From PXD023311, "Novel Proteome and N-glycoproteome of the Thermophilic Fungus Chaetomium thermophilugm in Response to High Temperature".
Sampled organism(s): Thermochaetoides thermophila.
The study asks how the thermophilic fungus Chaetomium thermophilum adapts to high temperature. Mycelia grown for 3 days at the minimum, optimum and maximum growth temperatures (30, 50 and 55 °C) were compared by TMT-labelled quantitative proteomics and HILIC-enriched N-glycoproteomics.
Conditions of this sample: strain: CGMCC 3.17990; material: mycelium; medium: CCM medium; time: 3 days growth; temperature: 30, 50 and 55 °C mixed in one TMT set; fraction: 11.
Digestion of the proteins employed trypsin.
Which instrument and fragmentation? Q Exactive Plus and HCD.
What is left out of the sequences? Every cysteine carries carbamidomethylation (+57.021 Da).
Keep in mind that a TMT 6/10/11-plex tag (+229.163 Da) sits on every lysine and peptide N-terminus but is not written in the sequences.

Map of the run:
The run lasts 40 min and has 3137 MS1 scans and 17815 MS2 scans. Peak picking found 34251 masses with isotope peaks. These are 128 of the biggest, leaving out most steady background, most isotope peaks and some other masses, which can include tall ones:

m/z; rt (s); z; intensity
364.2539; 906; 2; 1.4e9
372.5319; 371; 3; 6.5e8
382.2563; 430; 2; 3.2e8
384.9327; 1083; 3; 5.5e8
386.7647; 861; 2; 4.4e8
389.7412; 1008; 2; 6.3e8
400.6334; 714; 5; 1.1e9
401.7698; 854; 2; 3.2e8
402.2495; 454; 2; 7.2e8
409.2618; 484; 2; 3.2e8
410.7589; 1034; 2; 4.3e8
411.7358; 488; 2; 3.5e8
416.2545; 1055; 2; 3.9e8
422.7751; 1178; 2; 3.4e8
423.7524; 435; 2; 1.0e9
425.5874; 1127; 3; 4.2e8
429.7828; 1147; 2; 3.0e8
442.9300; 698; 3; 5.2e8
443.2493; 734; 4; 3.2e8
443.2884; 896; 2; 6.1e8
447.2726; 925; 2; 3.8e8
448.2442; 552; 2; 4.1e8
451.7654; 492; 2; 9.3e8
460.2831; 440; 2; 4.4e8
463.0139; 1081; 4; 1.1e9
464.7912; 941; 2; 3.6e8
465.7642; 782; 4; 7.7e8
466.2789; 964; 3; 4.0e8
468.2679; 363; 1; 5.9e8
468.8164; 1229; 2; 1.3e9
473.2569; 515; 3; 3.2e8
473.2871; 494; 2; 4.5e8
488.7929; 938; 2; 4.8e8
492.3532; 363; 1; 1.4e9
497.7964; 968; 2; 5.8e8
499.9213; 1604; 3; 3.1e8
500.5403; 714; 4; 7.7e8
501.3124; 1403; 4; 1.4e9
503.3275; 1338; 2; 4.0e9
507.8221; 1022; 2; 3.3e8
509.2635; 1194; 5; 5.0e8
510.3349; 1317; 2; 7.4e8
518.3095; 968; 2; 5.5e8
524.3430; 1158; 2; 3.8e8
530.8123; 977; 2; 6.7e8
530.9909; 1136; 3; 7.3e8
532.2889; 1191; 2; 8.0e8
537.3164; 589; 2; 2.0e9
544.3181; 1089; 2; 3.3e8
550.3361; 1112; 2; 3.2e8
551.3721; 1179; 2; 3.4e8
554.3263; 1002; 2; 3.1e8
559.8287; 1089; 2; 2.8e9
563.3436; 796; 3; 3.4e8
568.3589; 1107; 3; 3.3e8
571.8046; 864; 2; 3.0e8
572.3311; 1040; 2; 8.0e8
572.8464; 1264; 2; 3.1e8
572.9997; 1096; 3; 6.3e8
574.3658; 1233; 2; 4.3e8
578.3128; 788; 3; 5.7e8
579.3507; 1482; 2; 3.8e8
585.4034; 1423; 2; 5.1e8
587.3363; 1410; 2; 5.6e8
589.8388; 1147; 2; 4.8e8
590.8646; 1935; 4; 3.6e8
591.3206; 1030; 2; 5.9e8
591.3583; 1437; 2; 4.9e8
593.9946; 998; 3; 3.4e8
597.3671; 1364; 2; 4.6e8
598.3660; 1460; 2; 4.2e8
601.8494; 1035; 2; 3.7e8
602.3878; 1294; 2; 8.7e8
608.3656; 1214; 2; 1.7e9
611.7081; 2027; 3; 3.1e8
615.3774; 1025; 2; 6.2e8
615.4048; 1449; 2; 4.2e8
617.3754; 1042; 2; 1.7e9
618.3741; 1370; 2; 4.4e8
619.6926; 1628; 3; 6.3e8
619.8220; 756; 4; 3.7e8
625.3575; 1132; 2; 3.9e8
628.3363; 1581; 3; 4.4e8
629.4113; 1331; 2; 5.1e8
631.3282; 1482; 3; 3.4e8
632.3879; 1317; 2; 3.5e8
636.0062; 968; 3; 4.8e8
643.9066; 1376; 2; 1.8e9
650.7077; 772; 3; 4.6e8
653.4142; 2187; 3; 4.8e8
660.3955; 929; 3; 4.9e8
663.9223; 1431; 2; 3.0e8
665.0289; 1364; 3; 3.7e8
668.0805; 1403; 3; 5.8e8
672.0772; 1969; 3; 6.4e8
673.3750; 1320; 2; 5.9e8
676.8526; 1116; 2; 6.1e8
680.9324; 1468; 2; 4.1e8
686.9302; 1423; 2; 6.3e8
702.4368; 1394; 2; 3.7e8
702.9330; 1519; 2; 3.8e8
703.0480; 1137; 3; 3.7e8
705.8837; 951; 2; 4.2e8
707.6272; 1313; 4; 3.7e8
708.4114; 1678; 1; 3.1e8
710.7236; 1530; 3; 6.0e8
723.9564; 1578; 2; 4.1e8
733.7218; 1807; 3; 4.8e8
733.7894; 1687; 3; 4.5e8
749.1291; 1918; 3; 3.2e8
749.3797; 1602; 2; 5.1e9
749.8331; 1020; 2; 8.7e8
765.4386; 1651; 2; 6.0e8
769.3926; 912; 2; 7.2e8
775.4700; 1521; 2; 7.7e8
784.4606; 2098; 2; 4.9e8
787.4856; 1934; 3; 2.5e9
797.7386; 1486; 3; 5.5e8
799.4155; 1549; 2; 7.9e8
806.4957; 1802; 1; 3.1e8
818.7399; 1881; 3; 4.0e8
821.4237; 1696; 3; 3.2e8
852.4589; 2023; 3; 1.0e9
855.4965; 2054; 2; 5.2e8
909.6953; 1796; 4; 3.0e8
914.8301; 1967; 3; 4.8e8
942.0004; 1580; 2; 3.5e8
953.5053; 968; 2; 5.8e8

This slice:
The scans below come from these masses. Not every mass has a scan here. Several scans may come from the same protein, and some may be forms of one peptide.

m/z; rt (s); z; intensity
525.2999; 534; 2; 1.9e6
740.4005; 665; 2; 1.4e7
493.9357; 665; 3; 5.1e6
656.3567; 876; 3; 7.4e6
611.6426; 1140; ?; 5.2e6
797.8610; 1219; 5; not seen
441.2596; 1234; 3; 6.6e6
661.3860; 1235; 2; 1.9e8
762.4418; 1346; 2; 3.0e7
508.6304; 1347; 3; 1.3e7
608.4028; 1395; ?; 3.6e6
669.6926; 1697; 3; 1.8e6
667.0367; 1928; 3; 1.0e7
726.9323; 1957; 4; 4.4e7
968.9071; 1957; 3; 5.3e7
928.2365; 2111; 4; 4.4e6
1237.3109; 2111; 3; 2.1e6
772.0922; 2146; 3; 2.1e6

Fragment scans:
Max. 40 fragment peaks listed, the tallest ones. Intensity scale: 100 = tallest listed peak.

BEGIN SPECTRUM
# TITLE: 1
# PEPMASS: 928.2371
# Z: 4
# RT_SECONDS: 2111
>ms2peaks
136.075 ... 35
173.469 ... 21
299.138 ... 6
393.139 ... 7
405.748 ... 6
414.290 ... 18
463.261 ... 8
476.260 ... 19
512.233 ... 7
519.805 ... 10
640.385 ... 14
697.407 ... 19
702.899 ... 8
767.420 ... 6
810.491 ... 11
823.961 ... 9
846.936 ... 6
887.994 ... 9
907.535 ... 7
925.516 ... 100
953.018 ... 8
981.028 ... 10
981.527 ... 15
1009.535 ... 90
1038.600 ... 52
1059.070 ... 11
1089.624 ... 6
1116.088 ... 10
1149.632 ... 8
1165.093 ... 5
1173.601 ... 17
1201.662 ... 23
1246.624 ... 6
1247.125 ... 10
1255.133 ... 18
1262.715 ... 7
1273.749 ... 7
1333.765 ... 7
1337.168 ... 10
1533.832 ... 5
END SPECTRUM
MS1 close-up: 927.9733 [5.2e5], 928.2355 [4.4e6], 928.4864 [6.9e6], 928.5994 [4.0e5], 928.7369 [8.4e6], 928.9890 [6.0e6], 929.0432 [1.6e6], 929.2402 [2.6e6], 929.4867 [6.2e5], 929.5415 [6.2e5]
Labelled peaks: 476.260: y4 | 1149.632: y8 | 1262.715: y9 +L | 1333.765: y10 +A | 702.899: y11++ +A | 1533.832: y12 +E | 767.420: y12++ | 823.961: y13++ +L | 887.994: y14++ +Q | 981.028: y16++ +GE | 1009.535: y17++ +G | 1059.070: y18++ +V | 1116.088: y19++ +N | 1173.601: y20++ +D | 1255.133: y21++ +Y | 414.290: b2 +LA | 640.385: b4 +PE | 697.407: b5 +G | 810.491: b6 +L | 925.516: b7 +D | 1038.600: b8 +I | 1201.662: b9 +Y | 1165.093: y20-NH3++ | 1246.624: y21-NH3++ | 393.139: internal-YDN | 512.233: internal-PEGLD | 136.075: imm Y | 981.527: y16++ isotope | 1247.125: y21-NH3++ isotope
Top hit: LAPEGLDIYYDNVGGEQLEAALNAMKPFGR (almost certain)

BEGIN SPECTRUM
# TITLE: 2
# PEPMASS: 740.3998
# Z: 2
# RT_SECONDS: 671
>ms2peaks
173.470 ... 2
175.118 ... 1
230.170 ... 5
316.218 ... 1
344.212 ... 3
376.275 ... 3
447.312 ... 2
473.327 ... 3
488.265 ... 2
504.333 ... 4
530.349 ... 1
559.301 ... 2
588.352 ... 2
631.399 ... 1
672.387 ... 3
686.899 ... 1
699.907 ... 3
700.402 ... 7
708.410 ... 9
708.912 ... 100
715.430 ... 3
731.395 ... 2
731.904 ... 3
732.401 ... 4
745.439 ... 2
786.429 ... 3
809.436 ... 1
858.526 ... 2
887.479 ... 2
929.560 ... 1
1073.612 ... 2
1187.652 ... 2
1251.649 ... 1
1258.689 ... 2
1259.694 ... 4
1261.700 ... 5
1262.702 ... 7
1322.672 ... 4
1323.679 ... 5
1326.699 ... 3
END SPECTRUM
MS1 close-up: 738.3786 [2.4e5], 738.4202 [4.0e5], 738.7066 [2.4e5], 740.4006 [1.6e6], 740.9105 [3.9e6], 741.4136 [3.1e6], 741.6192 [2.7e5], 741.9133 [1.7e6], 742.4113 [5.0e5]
Labelled peaks: 175.118: y1 +R | 731.395: prec-H2O++ | 230.170: tag ion
Top hit: SGTSVGASSSALAR (about even) / ATRNGGSSRSTR isolated at M+1 (less likely)
Different peptides fit this precursor.

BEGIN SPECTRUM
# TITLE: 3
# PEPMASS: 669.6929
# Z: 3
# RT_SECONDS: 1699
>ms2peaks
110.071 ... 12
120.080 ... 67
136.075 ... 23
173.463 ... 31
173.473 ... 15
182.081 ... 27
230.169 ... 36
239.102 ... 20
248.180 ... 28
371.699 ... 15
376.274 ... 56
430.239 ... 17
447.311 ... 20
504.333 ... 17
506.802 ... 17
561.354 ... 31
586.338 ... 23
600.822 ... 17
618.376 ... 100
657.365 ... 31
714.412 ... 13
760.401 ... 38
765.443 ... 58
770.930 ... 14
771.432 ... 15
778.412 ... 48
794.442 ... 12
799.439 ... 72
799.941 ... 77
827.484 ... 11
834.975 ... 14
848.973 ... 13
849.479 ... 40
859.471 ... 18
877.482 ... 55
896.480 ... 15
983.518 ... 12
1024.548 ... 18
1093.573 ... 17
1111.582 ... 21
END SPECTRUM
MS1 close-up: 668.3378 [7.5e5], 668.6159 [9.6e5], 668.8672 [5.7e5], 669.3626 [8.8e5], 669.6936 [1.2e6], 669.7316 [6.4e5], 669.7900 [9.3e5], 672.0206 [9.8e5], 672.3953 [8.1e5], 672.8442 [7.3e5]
Labelled peaks: 376.274: y1 +K | 447.311: y2 +A | 504.333: y3 +G | 561.354: y4 +G | 618.376: y5 +G | 765.443: y6 +F | 896.480: y7 +M | 983.518: y8 +S | 778.412: b6 | 877.482: b7 +V | 1024.548: b8 +F | 1111.582: b9 +S | 586.338: b4-H2O | 760.401: b6-H2O | 859.471: b7-H2O | 1093.573: b9-H2O | 120.080: imm F | 230.169: tag ion
Top hit: SVTSSSVFSMFGGGAK (almost certain)

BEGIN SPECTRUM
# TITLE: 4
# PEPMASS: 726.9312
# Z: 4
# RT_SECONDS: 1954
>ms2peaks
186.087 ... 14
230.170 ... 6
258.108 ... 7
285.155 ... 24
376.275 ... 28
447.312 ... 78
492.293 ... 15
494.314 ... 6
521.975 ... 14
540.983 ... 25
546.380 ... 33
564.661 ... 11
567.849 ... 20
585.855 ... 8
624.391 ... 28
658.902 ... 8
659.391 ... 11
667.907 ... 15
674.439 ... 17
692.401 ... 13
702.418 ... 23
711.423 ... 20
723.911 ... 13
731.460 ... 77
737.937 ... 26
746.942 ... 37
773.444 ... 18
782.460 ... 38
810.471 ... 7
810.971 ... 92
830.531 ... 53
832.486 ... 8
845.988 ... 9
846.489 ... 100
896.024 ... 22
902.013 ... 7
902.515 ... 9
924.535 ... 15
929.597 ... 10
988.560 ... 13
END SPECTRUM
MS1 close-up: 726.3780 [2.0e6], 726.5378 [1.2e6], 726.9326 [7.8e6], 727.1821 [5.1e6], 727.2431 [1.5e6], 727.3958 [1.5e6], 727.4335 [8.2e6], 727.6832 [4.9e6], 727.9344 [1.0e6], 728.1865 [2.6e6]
Labelled peaks: 376.275: y1 +K | 447.312: y2 +A | 546.380: y3 +V | 674.439: y4 +Q | 731.460: y5 +G | 830.531: y6 +V | 929.597: y7 +V | 494.314: b5++ | 567.849: b6++ +F | 624.391: b7++ +I | 667.907: b8++ +S | 711.423: b9++ +S | 746.942: b10++ +A | 782.460: b11++ +A | 810.971: b12++ +G | 846.489: b13++ +A | 896.024: b14++ +V | 924.535: b15++ +G | 988.560: b16++ +Q | 658.902: b8-H2O++ | 659.391: b8-NH3++ | 702.418: b9-H2O++ | 737.937: b10-H2O++ | 186.087: internal-GQ | 285.155: internal-VGQ | 230.170: tag ion
Top hit: KGETIFISSAAGAVGQVVGQVAK (almost certain)

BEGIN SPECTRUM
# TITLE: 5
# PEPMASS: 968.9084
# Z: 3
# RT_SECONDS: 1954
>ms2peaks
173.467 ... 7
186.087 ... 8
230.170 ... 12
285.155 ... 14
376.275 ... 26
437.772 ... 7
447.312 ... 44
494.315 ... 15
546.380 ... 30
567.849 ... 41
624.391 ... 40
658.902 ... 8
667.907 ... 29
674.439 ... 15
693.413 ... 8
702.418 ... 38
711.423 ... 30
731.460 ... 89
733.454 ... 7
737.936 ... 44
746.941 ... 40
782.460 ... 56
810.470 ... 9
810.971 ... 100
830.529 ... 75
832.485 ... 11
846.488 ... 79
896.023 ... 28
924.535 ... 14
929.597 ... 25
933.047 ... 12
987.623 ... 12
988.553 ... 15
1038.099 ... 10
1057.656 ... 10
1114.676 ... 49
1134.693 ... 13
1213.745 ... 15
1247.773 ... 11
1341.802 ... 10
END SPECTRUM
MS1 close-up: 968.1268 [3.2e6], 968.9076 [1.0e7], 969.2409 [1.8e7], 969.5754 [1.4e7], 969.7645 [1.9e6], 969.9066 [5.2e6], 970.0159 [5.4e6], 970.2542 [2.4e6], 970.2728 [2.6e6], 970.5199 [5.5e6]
Same neutral mass as scan 4, in a different charge state and at about the same time. The peaks in common include that scan's b15++, y1, y2, y3, y4, y5, y6 and y7.
Labelled peaks: 376.275: y1 +K | 447.312: y2 +A | 546.380: y3 +V | 674.439: y4 +Q | 731.460: y5 +G | 830.529: y6 +V | 929.597: y7 +V | 1057.656: y8 +Q | 1114.676: y9 +G | 1213.745: y10 +V | 1341.802: y12 +GA | 437.772: b4++ | 987.623: b5 +I | 494.315: b5++ | 1134.693: b6 +F | 567.849: b6++ | 1247.773: b7 +I | 624.391: b7++ | 667.907: b8++ +S | 711.423: b9++ +S | 746.941: b10++ +A | 782.460: b11++ +A | 810.971: b12++ +G | 846.488: b13++ +A | 896.023: b14++ +V | 924.535: b15++ +G | 1038.099: b17++ +QV | 658.902: b8-H2O++ | 702.418: b9-H2O++ | 737.936: b10-H2O++ | 186.087: internal-GQ | 285.155: internal-VGQ | 230.170: tag ion
Top hit: KGETIFISSAAGAVGQVVGQVAK (almost certain)

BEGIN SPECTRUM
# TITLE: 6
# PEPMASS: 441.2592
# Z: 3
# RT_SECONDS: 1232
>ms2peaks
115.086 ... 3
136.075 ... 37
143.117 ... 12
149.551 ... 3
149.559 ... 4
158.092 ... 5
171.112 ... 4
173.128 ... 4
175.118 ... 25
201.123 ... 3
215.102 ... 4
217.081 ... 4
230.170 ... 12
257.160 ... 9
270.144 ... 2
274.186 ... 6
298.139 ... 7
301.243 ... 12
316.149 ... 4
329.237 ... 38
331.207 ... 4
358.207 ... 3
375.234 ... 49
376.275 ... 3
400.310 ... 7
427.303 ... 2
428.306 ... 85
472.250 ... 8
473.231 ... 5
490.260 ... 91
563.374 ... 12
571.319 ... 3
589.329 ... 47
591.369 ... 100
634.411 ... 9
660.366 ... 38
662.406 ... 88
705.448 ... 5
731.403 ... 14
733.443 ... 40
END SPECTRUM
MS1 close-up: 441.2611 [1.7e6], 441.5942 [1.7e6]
Labelled peaks: 175.118: y1 +R | 274.186: y2 +V | 375.234: y3 +T | 490.260: y4 +D | 589.329: y5 +V | 660.366: y6 +A | 731.403: y7 +A | 329.237: b1 +V | 428.306: b2 +V | 591.369: b3 +Y | 662.406: b4 +A | 733.443: b5 +A | 158.092: y1-NH3 | 257.160: y2-NH3 | 358.207: y3-NH3 | 472.250: y4-H2O | 473.231: y4-NH3 | 571.319: y5-H2O | 301.243: a1 | 400.310: a2 | 563.374: a3 | 634.411: a4 | 705.448: a5 | 143.117: internal-AV-CO | 171.112: internal-AV | 173.128: internal-TV-CO | 201.123: internal-TV | 215.102: internal-VD | 217.081: internal-DT | 298.139: internal-VDT-H2O | 316.149: internal-VDT | 136.075: imm Y | 230.170: tag ion
Top hit: VVYAAVDTVR (almost certain)

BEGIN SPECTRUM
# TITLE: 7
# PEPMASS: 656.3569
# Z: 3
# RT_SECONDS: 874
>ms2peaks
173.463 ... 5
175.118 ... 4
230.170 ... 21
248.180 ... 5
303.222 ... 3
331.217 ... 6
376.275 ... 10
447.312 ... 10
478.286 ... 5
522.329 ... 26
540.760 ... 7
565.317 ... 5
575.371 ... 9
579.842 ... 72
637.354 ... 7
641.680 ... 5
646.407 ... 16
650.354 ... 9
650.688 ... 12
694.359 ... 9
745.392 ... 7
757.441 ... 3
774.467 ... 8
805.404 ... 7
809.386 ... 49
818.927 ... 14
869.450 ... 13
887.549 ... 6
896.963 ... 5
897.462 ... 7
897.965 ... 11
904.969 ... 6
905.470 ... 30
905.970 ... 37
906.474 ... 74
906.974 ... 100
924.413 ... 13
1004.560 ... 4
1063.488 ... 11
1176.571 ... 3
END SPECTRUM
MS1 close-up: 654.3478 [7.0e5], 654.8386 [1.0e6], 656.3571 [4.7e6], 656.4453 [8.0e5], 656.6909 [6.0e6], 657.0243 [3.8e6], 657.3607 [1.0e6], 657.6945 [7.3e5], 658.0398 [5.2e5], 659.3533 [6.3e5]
Labelled peaks: 376.275: y1 +K | 447.312: y2 +A | 575.371: y3 +Q | 646.407: y4 +A | 774.467: y5 +Q | 887.549: y6 +I | 522.329: y7++ +R | 579.842: y8++ +D | 637.354: y9++ +D | 745.392: y11++ +SE | 818.927: y12++ +F | 331.217: b1 +T | 478.286: b2 +F | 565.317: b3 +S | 694.359: b4 +E | 809.386: b5 +D | 924.413: b6 +D | 540.760: b7++ +R | 757.441: y5-NH3 | 1063.488: b7-NH3 | 1176.571: b8-NH3 | 303.222: a1 | 650.354: prec-H2O+++ | 230.170: tag ion | 650.688: prec-H2O+++ isotope
Top hit: TFSEDDRIQAQAK (almost certain)

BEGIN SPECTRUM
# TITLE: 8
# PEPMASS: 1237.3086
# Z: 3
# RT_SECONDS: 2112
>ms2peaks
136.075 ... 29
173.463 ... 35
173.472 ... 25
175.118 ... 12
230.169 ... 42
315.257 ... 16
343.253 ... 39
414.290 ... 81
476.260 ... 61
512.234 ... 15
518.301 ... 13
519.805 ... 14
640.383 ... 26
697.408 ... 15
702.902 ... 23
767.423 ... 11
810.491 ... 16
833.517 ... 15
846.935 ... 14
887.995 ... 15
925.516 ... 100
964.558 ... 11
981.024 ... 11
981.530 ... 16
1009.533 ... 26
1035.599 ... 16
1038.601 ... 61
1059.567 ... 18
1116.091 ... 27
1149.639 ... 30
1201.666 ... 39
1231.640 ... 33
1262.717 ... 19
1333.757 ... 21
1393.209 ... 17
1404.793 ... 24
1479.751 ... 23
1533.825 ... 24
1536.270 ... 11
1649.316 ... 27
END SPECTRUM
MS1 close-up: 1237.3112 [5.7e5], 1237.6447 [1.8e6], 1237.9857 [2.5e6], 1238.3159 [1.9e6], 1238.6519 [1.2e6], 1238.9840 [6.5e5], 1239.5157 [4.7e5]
The same neutral mass as scan 1, in a different charge state and at about the same time. Recurring here: scan 1's y10, y11++, y12, y12++, y14++, y16++, y17++ and y19++.
Labelled peaks: 175.118: y1 +R | 476.260: y4 +PFG | 833.517: y5 +K | 964.558: y6 +M | 1035.599: y7 +A | 518.301: y7++ | 1149.639: y8 +N | 1262.717: y9 +L | 1333.757: y10 +A | 1404.793: y11 +A | 702.902: y11++ | 1533.825: y12 +E | 767.423: y12++ | 887.995: y14++ +QL | 981.024: y16++ +GE | 1009.533: y17++ +G | 1116.091: y19++ +NV | 1393.209: y23++ | 343.253: b1 +L | 414.290: b2 +A | 640.383: b4 +PE | 697.408: b5 +G | 810.491: b6 +L | 925.516: b7 +D | 1038.601: b8 +I | 1201.666: b9 +Y | 1479.751: b11 +YD | 315.257: a1 | 1231.640: prec-NH3+++ | 512.234: internal-PEGLD | 136.075: imm Y | 230.169: tag ion | 981.530: y16++ isotope
Top hit: LAPEGLDIYYDNVGGEQLEAALNAMKPFGR (almost certain)

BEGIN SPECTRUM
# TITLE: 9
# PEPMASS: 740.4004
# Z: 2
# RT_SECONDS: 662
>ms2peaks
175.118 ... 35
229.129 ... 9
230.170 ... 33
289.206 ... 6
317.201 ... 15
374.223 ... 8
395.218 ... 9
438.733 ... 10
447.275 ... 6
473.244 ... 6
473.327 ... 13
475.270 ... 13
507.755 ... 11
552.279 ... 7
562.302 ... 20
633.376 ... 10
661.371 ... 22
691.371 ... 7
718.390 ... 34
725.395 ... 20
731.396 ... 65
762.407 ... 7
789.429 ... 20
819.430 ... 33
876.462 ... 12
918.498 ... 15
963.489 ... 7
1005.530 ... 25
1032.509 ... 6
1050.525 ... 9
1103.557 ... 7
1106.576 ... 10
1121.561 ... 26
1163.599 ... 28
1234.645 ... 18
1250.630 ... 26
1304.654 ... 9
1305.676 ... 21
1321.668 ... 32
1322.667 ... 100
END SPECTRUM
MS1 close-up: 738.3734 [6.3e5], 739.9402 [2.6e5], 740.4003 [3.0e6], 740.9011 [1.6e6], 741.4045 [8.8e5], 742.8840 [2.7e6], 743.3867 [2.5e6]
Labelled peaks: 175.118: y1 +R | 691.371: y7 | 762.407: y8 +A | 819.430: y9 +G | 918.498: y10 +V | 1005.530: y11 +S | 1106.576: y12 +T | 1163.599: y13 +G | 317.201: b1 +S | 374.223: b2 +G | 475.270: b3 +T | 562.302: b4 +S | 661.371: b5 +V | 718.390: b6 +G | 789.429: b7 +A | 876.462: b8 +S | 963.489: b9 +S | 1050.525: b10 +S | 1121.561: b11 +A | 1234.645: b12 +L | 1305.676: b13 +A | 229.129: y2-NH3 | 1032.509: b10-H2O | 1103.557: b11-H2O | 289.206: a1 | 447.275: a3 | 633.376: a5 | 731.396: prec-H2O++ | 230.170: tag ion
Top hit: SGTSVGASSSALAR (almost certain)

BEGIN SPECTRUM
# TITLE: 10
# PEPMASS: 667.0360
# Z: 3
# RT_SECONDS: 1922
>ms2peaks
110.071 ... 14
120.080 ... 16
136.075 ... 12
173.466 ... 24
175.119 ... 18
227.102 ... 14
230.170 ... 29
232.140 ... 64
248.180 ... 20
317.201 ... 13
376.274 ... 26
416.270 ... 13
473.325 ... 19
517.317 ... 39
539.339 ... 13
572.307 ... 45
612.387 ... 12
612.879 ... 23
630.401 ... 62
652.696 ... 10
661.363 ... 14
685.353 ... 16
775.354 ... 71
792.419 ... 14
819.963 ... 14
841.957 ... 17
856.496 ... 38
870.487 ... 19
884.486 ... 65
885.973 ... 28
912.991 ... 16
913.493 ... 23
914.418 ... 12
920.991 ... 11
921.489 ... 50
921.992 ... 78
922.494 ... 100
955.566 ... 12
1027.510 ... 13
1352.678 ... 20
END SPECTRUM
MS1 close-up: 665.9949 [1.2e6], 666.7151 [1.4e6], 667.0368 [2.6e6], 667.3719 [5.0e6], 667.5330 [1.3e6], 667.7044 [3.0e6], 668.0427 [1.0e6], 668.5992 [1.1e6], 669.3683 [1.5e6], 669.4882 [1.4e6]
Labelled peaks: 175.119: y1 +R | 232.140: y2 +G | 775.354: y6 | 572.307: y9++ +VLR | 685.353: y11++ +PE | 792.419: y13++ +TI | 841.957: y14++ +V | 317.201: b1 +S | 416.270: b2 +V | 517.317: b3 +T | 630.401: b4 +I | 856.496: b6 +PE | 955.566: b7 +V | 612.879: b9++ +LR | 819.963: b12++ +PWM | 884.486: b13++ +E | 912.991: b14++ +G | 1027.510: y8-NH3 | 1352.678: y11-NH3 | 612.387: b4-H2O | 661.363: prec-NH3+++ | 227.102: internal-PE | 230.170: tag ion | 913.493: b14++ isotope
Top hit: SVTIPEVLRPWMEGR (almost certain)

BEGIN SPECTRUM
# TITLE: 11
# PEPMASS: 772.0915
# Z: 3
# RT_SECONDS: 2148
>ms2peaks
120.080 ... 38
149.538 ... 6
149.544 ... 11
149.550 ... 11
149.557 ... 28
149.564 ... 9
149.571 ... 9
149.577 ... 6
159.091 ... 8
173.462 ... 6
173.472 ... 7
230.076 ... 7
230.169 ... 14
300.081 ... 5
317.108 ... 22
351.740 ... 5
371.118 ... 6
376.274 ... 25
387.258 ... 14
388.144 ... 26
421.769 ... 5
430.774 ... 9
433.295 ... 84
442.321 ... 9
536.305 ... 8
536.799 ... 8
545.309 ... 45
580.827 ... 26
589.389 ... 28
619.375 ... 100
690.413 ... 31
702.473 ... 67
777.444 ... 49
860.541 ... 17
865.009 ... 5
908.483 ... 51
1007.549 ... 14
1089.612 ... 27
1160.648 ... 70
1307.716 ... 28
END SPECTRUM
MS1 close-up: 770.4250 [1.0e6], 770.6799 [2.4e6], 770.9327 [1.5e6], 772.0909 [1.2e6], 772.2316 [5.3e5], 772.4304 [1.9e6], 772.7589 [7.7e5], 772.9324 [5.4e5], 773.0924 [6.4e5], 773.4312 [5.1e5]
Labelled peaks: 376.274: y1 +K | 433.295: y2 +G | 619.375: y3 +W | 690.413: y4 +A | 777.444: y5 +S | 908.483: y6 +M | 1007.549: y7 +V | 442.321: b2 +VL | 589.389: b3 +F | 702.473: b4 +I | 860.541: b6 +AS | 1089.612: b8 +ND | 1160.648: b9 +A | 1307.716: b10 +F | 230.076: internal-ND | 317.108: internal-SND | 388.144: internal-ASND | 120.080: imm F | 159.091: imm W | 230.169: tag ion
Top hit: VLFIASNDAFVMSAWGK (almost certain)

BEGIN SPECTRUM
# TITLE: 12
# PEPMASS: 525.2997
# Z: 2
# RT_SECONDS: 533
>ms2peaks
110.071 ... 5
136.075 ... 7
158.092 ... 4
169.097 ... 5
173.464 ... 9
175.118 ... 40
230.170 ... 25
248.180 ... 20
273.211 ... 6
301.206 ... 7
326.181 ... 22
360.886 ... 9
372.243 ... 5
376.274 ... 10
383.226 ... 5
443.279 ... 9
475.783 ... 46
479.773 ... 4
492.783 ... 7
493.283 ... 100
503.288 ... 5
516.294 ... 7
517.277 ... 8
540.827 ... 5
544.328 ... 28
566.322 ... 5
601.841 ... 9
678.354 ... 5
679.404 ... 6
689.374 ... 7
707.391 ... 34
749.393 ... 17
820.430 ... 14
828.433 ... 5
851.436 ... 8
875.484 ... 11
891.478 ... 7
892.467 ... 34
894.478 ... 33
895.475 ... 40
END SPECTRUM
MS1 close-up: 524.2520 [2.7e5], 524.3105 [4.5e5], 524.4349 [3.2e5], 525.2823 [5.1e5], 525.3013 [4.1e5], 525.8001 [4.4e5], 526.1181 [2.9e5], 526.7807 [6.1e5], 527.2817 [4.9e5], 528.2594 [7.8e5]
Labelled peaks: 175.118: y1 +R | 678.354: y6 | 749.393: y7 +A | 301.206: b1 +A | 372.243: b2 +A | 443.279: b3 +A | 544.328: b4 +T | 707.391: b5 +Y | 875.484: b7 +PA | 158.092: y1-NH3 | 326.181: y3-NH3 | 689.374: b5-H2O | 273.211: a1 | 516.294: prec-H2O++ | 136.075: imm Y | 230.170: tag ion
Top hit: AAATYPAR (almost certain)

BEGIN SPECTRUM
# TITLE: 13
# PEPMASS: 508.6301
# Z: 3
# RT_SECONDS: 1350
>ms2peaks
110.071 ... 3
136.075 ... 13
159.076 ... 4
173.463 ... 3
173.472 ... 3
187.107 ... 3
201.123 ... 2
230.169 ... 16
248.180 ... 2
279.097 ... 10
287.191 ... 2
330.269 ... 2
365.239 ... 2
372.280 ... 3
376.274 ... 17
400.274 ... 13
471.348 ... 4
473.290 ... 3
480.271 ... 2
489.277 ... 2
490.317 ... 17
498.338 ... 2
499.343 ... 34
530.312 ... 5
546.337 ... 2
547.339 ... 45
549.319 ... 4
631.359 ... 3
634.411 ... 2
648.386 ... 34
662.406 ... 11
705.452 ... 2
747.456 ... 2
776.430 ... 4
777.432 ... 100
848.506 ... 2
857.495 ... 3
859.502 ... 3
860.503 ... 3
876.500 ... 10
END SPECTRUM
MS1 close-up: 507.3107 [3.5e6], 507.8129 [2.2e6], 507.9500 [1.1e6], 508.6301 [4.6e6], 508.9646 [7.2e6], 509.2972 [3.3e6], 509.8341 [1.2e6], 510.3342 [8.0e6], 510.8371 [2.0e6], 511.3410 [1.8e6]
Labelled peaks: 376.274: y1 +K | 490.317: y2 +N | 547.339: y3 +G | 648.386: y4 +T | 747.456: y5 +V | 287.191: b1 +G | 400.274: b2 +L | 499.343: b3 +V | 662.406: b4 +Y | 777.432: b5 +D | 876.500: b6 +V | 473.290: y2-NH3 | 530.312: y3-NH3 | 631.359: y4-NH3 | 372.280: a2 | 471.348: a3 | 634.411: a4 | 848.506: a6 | 159.076: internal-TG | 201.123: internal-VT | 279.097: internal-YD | 136.075: imm Y | 230.169: tag ion
Top hit: GLVYDVTGNK (almost certain)

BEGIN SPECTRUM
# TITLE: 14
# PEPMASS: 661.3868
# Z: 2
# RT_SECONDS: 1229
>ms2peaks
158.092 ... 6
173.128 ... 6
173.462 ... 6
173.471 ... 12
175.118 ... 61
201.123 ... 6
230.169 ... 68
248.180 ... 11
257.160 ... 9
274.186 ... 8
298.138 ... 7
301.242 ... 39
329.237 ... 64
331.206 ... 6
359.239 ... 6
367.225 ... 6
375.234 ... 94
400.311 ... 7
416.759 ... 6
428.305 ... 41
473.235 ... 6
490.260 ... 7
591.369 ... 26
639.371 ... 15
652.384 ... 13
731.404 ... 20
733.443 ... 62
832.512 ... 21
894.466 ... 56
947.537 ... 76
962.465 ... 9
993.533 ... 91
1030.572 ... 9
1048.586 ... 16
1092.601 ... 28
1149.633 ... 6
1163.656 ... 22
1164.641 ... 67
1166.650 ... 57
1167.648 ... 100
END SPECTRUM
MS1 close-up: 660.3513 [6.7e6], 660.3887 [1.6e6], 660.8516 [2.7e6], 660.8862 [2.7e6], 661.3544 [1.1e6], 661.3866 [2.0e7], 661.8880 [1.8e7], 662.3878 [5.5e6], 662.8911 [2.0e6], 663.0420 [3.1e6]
The same neutral mass as scan 6, at another charge and at about the same time. Shared peaks include that scan's b2, b3, b5, y1, y2, y3, y4 and y7.
Labelled peaks: 175.118: y1 +R | 274.186: y2 +V | 375.234: y3 +T | 490.260: y4 +D | 731.404: y7 +AAV | 894.466: y8 +Y | 993.533: y9 +V | 329.237: b1 +V | 428.305: b2 +V | 591.369: b3 +Y | 733.443: b5 +AA | 832.512: b6 +V | 947.537: b7 +D | 1048.586: b8 +T | 158.092: y1-NH3 | 257.160: y2-NH3 | 473.235: y4-NH3 | 1030.572: b8-H2O | 301.242: a1 | 400.311: a2 | 652.384: prec-H2O++ | 173.128: internal-TV-CO | 201.123: internal-TV | 230.169: tag ion
Top hit: VVYAAVDTVR (almost certain)

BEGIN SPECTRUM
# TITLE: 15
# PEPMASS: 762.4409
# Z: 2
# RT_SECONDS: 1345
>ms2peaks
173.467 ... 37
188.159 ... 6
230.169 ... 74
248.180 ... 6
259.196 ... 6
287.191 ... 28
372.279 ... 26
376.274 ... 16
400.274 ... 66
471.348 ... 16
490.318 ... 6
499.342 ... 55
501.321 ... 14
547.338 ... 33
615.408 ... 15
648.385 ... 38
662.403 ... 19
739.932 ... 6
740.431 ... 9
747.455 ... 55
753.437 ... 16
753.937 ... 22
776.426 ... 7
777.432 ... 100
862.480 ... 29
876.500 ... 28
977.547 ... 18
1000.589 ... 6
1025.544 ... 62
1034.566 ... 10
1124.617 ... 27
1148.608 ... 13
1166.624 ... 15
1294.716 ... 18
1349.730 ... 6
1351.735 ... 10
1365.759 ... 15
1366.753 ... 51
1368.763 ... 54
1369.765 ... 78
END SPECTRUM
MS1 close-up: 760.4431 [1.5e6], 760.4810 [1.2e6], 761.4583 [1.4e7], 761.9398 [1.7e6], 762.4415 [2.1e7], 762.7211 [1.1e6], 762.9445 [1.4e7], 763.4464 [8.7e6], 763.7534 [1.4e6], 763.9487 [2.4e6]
The same neutral mass as scan 13, in a different charge state and at about the same time. The peaks in common include scan 13's b4, b5, b6, y1, y2, y3, y4 and y5.
Labelled peaks: 376.274: y1 +K | 490.318: y2 +N | 547.338: y3 +G | 648.385: y4 +T | 747.455: y5 +V | 862.480: y6 +D | 1025.544: y7 +Y | 1124.617: y8 +V | 287.191: b1 +G | 400.274: b2 +L | 499.342: b3 +V | 662.403: b4 +Y | 777.432: b5 +D | 876.500: b6 +V | 977.547: b7 +T | 1034.566: b8 +G | 1148.608: b9 +N | 259.196: a1 | 372.279: a2 | 471.348: a3 | 753.437: prec-H2O++ | 753.937: prec-NH3++ | 230.169: tag ion
Top hit: GLVYDVTGNK (almost certain)

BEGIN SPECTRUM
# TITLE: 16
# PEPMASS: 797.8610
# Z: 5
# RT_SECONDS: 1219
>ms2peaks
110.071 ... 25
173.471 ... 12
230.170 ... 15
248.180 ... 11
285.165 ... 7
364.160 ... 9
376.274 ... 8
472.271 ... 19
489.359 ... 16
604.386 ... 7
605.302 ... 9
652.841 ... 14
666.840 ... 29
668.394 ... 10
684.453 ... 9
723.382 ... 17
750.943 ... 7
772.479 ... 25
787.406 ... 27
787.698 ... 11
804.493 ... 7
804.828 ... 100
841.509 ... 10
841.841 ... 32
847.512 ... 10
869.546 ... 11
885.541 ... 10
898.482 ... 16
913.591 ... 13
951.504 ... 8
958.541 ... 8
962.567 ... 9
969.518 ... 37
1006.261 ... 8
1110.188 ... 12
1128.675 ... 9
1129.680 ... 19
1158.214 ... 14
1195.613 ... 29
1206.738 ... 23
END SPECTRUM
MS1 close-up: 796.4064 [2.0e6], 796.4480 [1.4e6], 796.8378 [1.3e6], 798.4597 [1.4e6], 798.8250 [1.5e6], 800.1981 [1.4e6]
Labelled peaks: 376.274: y1 +K | 489.359: y2 +L | 604.386: y3 +D | 913.591: y6 +PVI | 684.453: y8++ +PK | 869.546: y12++ | 1158.214: y17++ | 772.479: y17+++ | 1206.738: y18++ +P | 804.828: y18+++ | 847.512: y19+++ +Q | 1006.261: y23+++ | 472.271: b2 +QN | 668.394: b4 +PV | 898.482: b6 +ET | 969.518: b7 +A | 1195.613: b9 +PE | 666.840: b10++ +H | 723.382: b11++ +L | 787.406: b12++ +Q | 951.504: b7-H2O | 285.165: internal-QR | 364.160: internal-PEH | 605.302: internal-PEHLQ | 110.071: imm H | 230.170: tag ion
Top hit: QNPVETAPEHLQPPPVQRPTTAPKPVIDLK (almost certain)

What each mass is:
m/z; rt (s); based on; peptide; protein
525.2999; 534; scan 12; AAATYPAR; serine--tRNA ligase (G0RYP4)
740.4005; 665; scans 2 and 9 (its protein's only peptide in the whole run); SGTSVGASSSALAR; Putative suppressor of profilin protein (G0S7K3) (rests on one peptide)
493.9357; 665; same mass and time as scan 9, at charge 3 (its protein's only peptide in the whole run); SGTSVGASSSALAR; Putative suppressor of profilin protein (G0S7K3) (rests on one peptide)
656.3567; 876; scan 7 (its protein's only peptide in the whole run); TFSEDDRIQAQAK; Putative ribosome associated protein (G0RYD6) (rests on one peptide)
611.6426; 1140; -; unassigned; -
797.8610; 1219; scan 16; QNPVETAPEHLQPPPVQRPTTAPKPVIDLK; serine--tRNA ligase (G0RYP4)
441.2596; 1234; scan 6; VVYAAVDTVR; AHP1
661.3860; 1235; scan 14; VVYAAVDTVR; AHP1
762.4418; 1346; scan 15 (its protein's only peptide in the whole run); GLVYDVTGNK; Putative heme binding protein (G0SDK1) (rests on one peptide)
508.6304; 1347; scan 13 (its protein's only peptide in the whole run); GLVYDVTGNK; Putative heme binding protein (G0SDK1) (rests on one peptide)
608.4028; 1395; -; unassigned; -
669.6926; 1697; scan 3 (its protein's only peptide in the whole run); SVTSSSVFSMFGGGAK; Ran-specific GTPase-activating protein 1-like protein (G0S6K6) (rests on one peptide)
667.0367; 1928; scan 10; SVTIPEVLRPWMEGR; serine--tRNA ligase (G0RYP4)
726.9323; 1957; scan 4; KGETIFISSAAGAVGQVVGQVAK; Dehydrogenase FUB6 (G0SBA4)
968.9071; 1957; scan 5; KGETIFISSAAGAVGQVVGQVAK; Dehydrogenase FUB6 (G0SBA4)
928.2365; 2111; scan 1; LAPEGLDIYYDNVGGEQLEAALNAMKPFGR; Dehydrogenase FUB6 (G0SBA4)
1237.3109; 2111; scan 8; LAPEGLDIYYDNVGGEQLEAALNAMKPFGR; Dehydrogenase FUB6 (G0SBA4)
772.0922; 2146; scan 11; VLFIASNDAFVMSAWGK; AHP1

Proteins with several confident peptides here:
- Scans 1, 4, 5 and 8: 2 peptides of Dehydrogenase FUB6 (CTHT_0049510, G0SBA4, Chaetomium thermophilum). These scans cover residues 164-186 and 229-258 of its 359 residues.
- Scans 6, 11 and 14: 2 peptides of Peroxiredoxin AHP1 (AHP1, G0S1P8, Chaetomium thermophilum). These scans cover residues 83-99 and 142-151 of its 172 residues.
- Scans 10, 12 and 16: 3 peptides of serine--tRNA ligase (CTHT_0007410, G0RYP4, Chaetomium thermophilum). These scans cover residues 49-78, 98-105 and 513-527 of its 535 residues.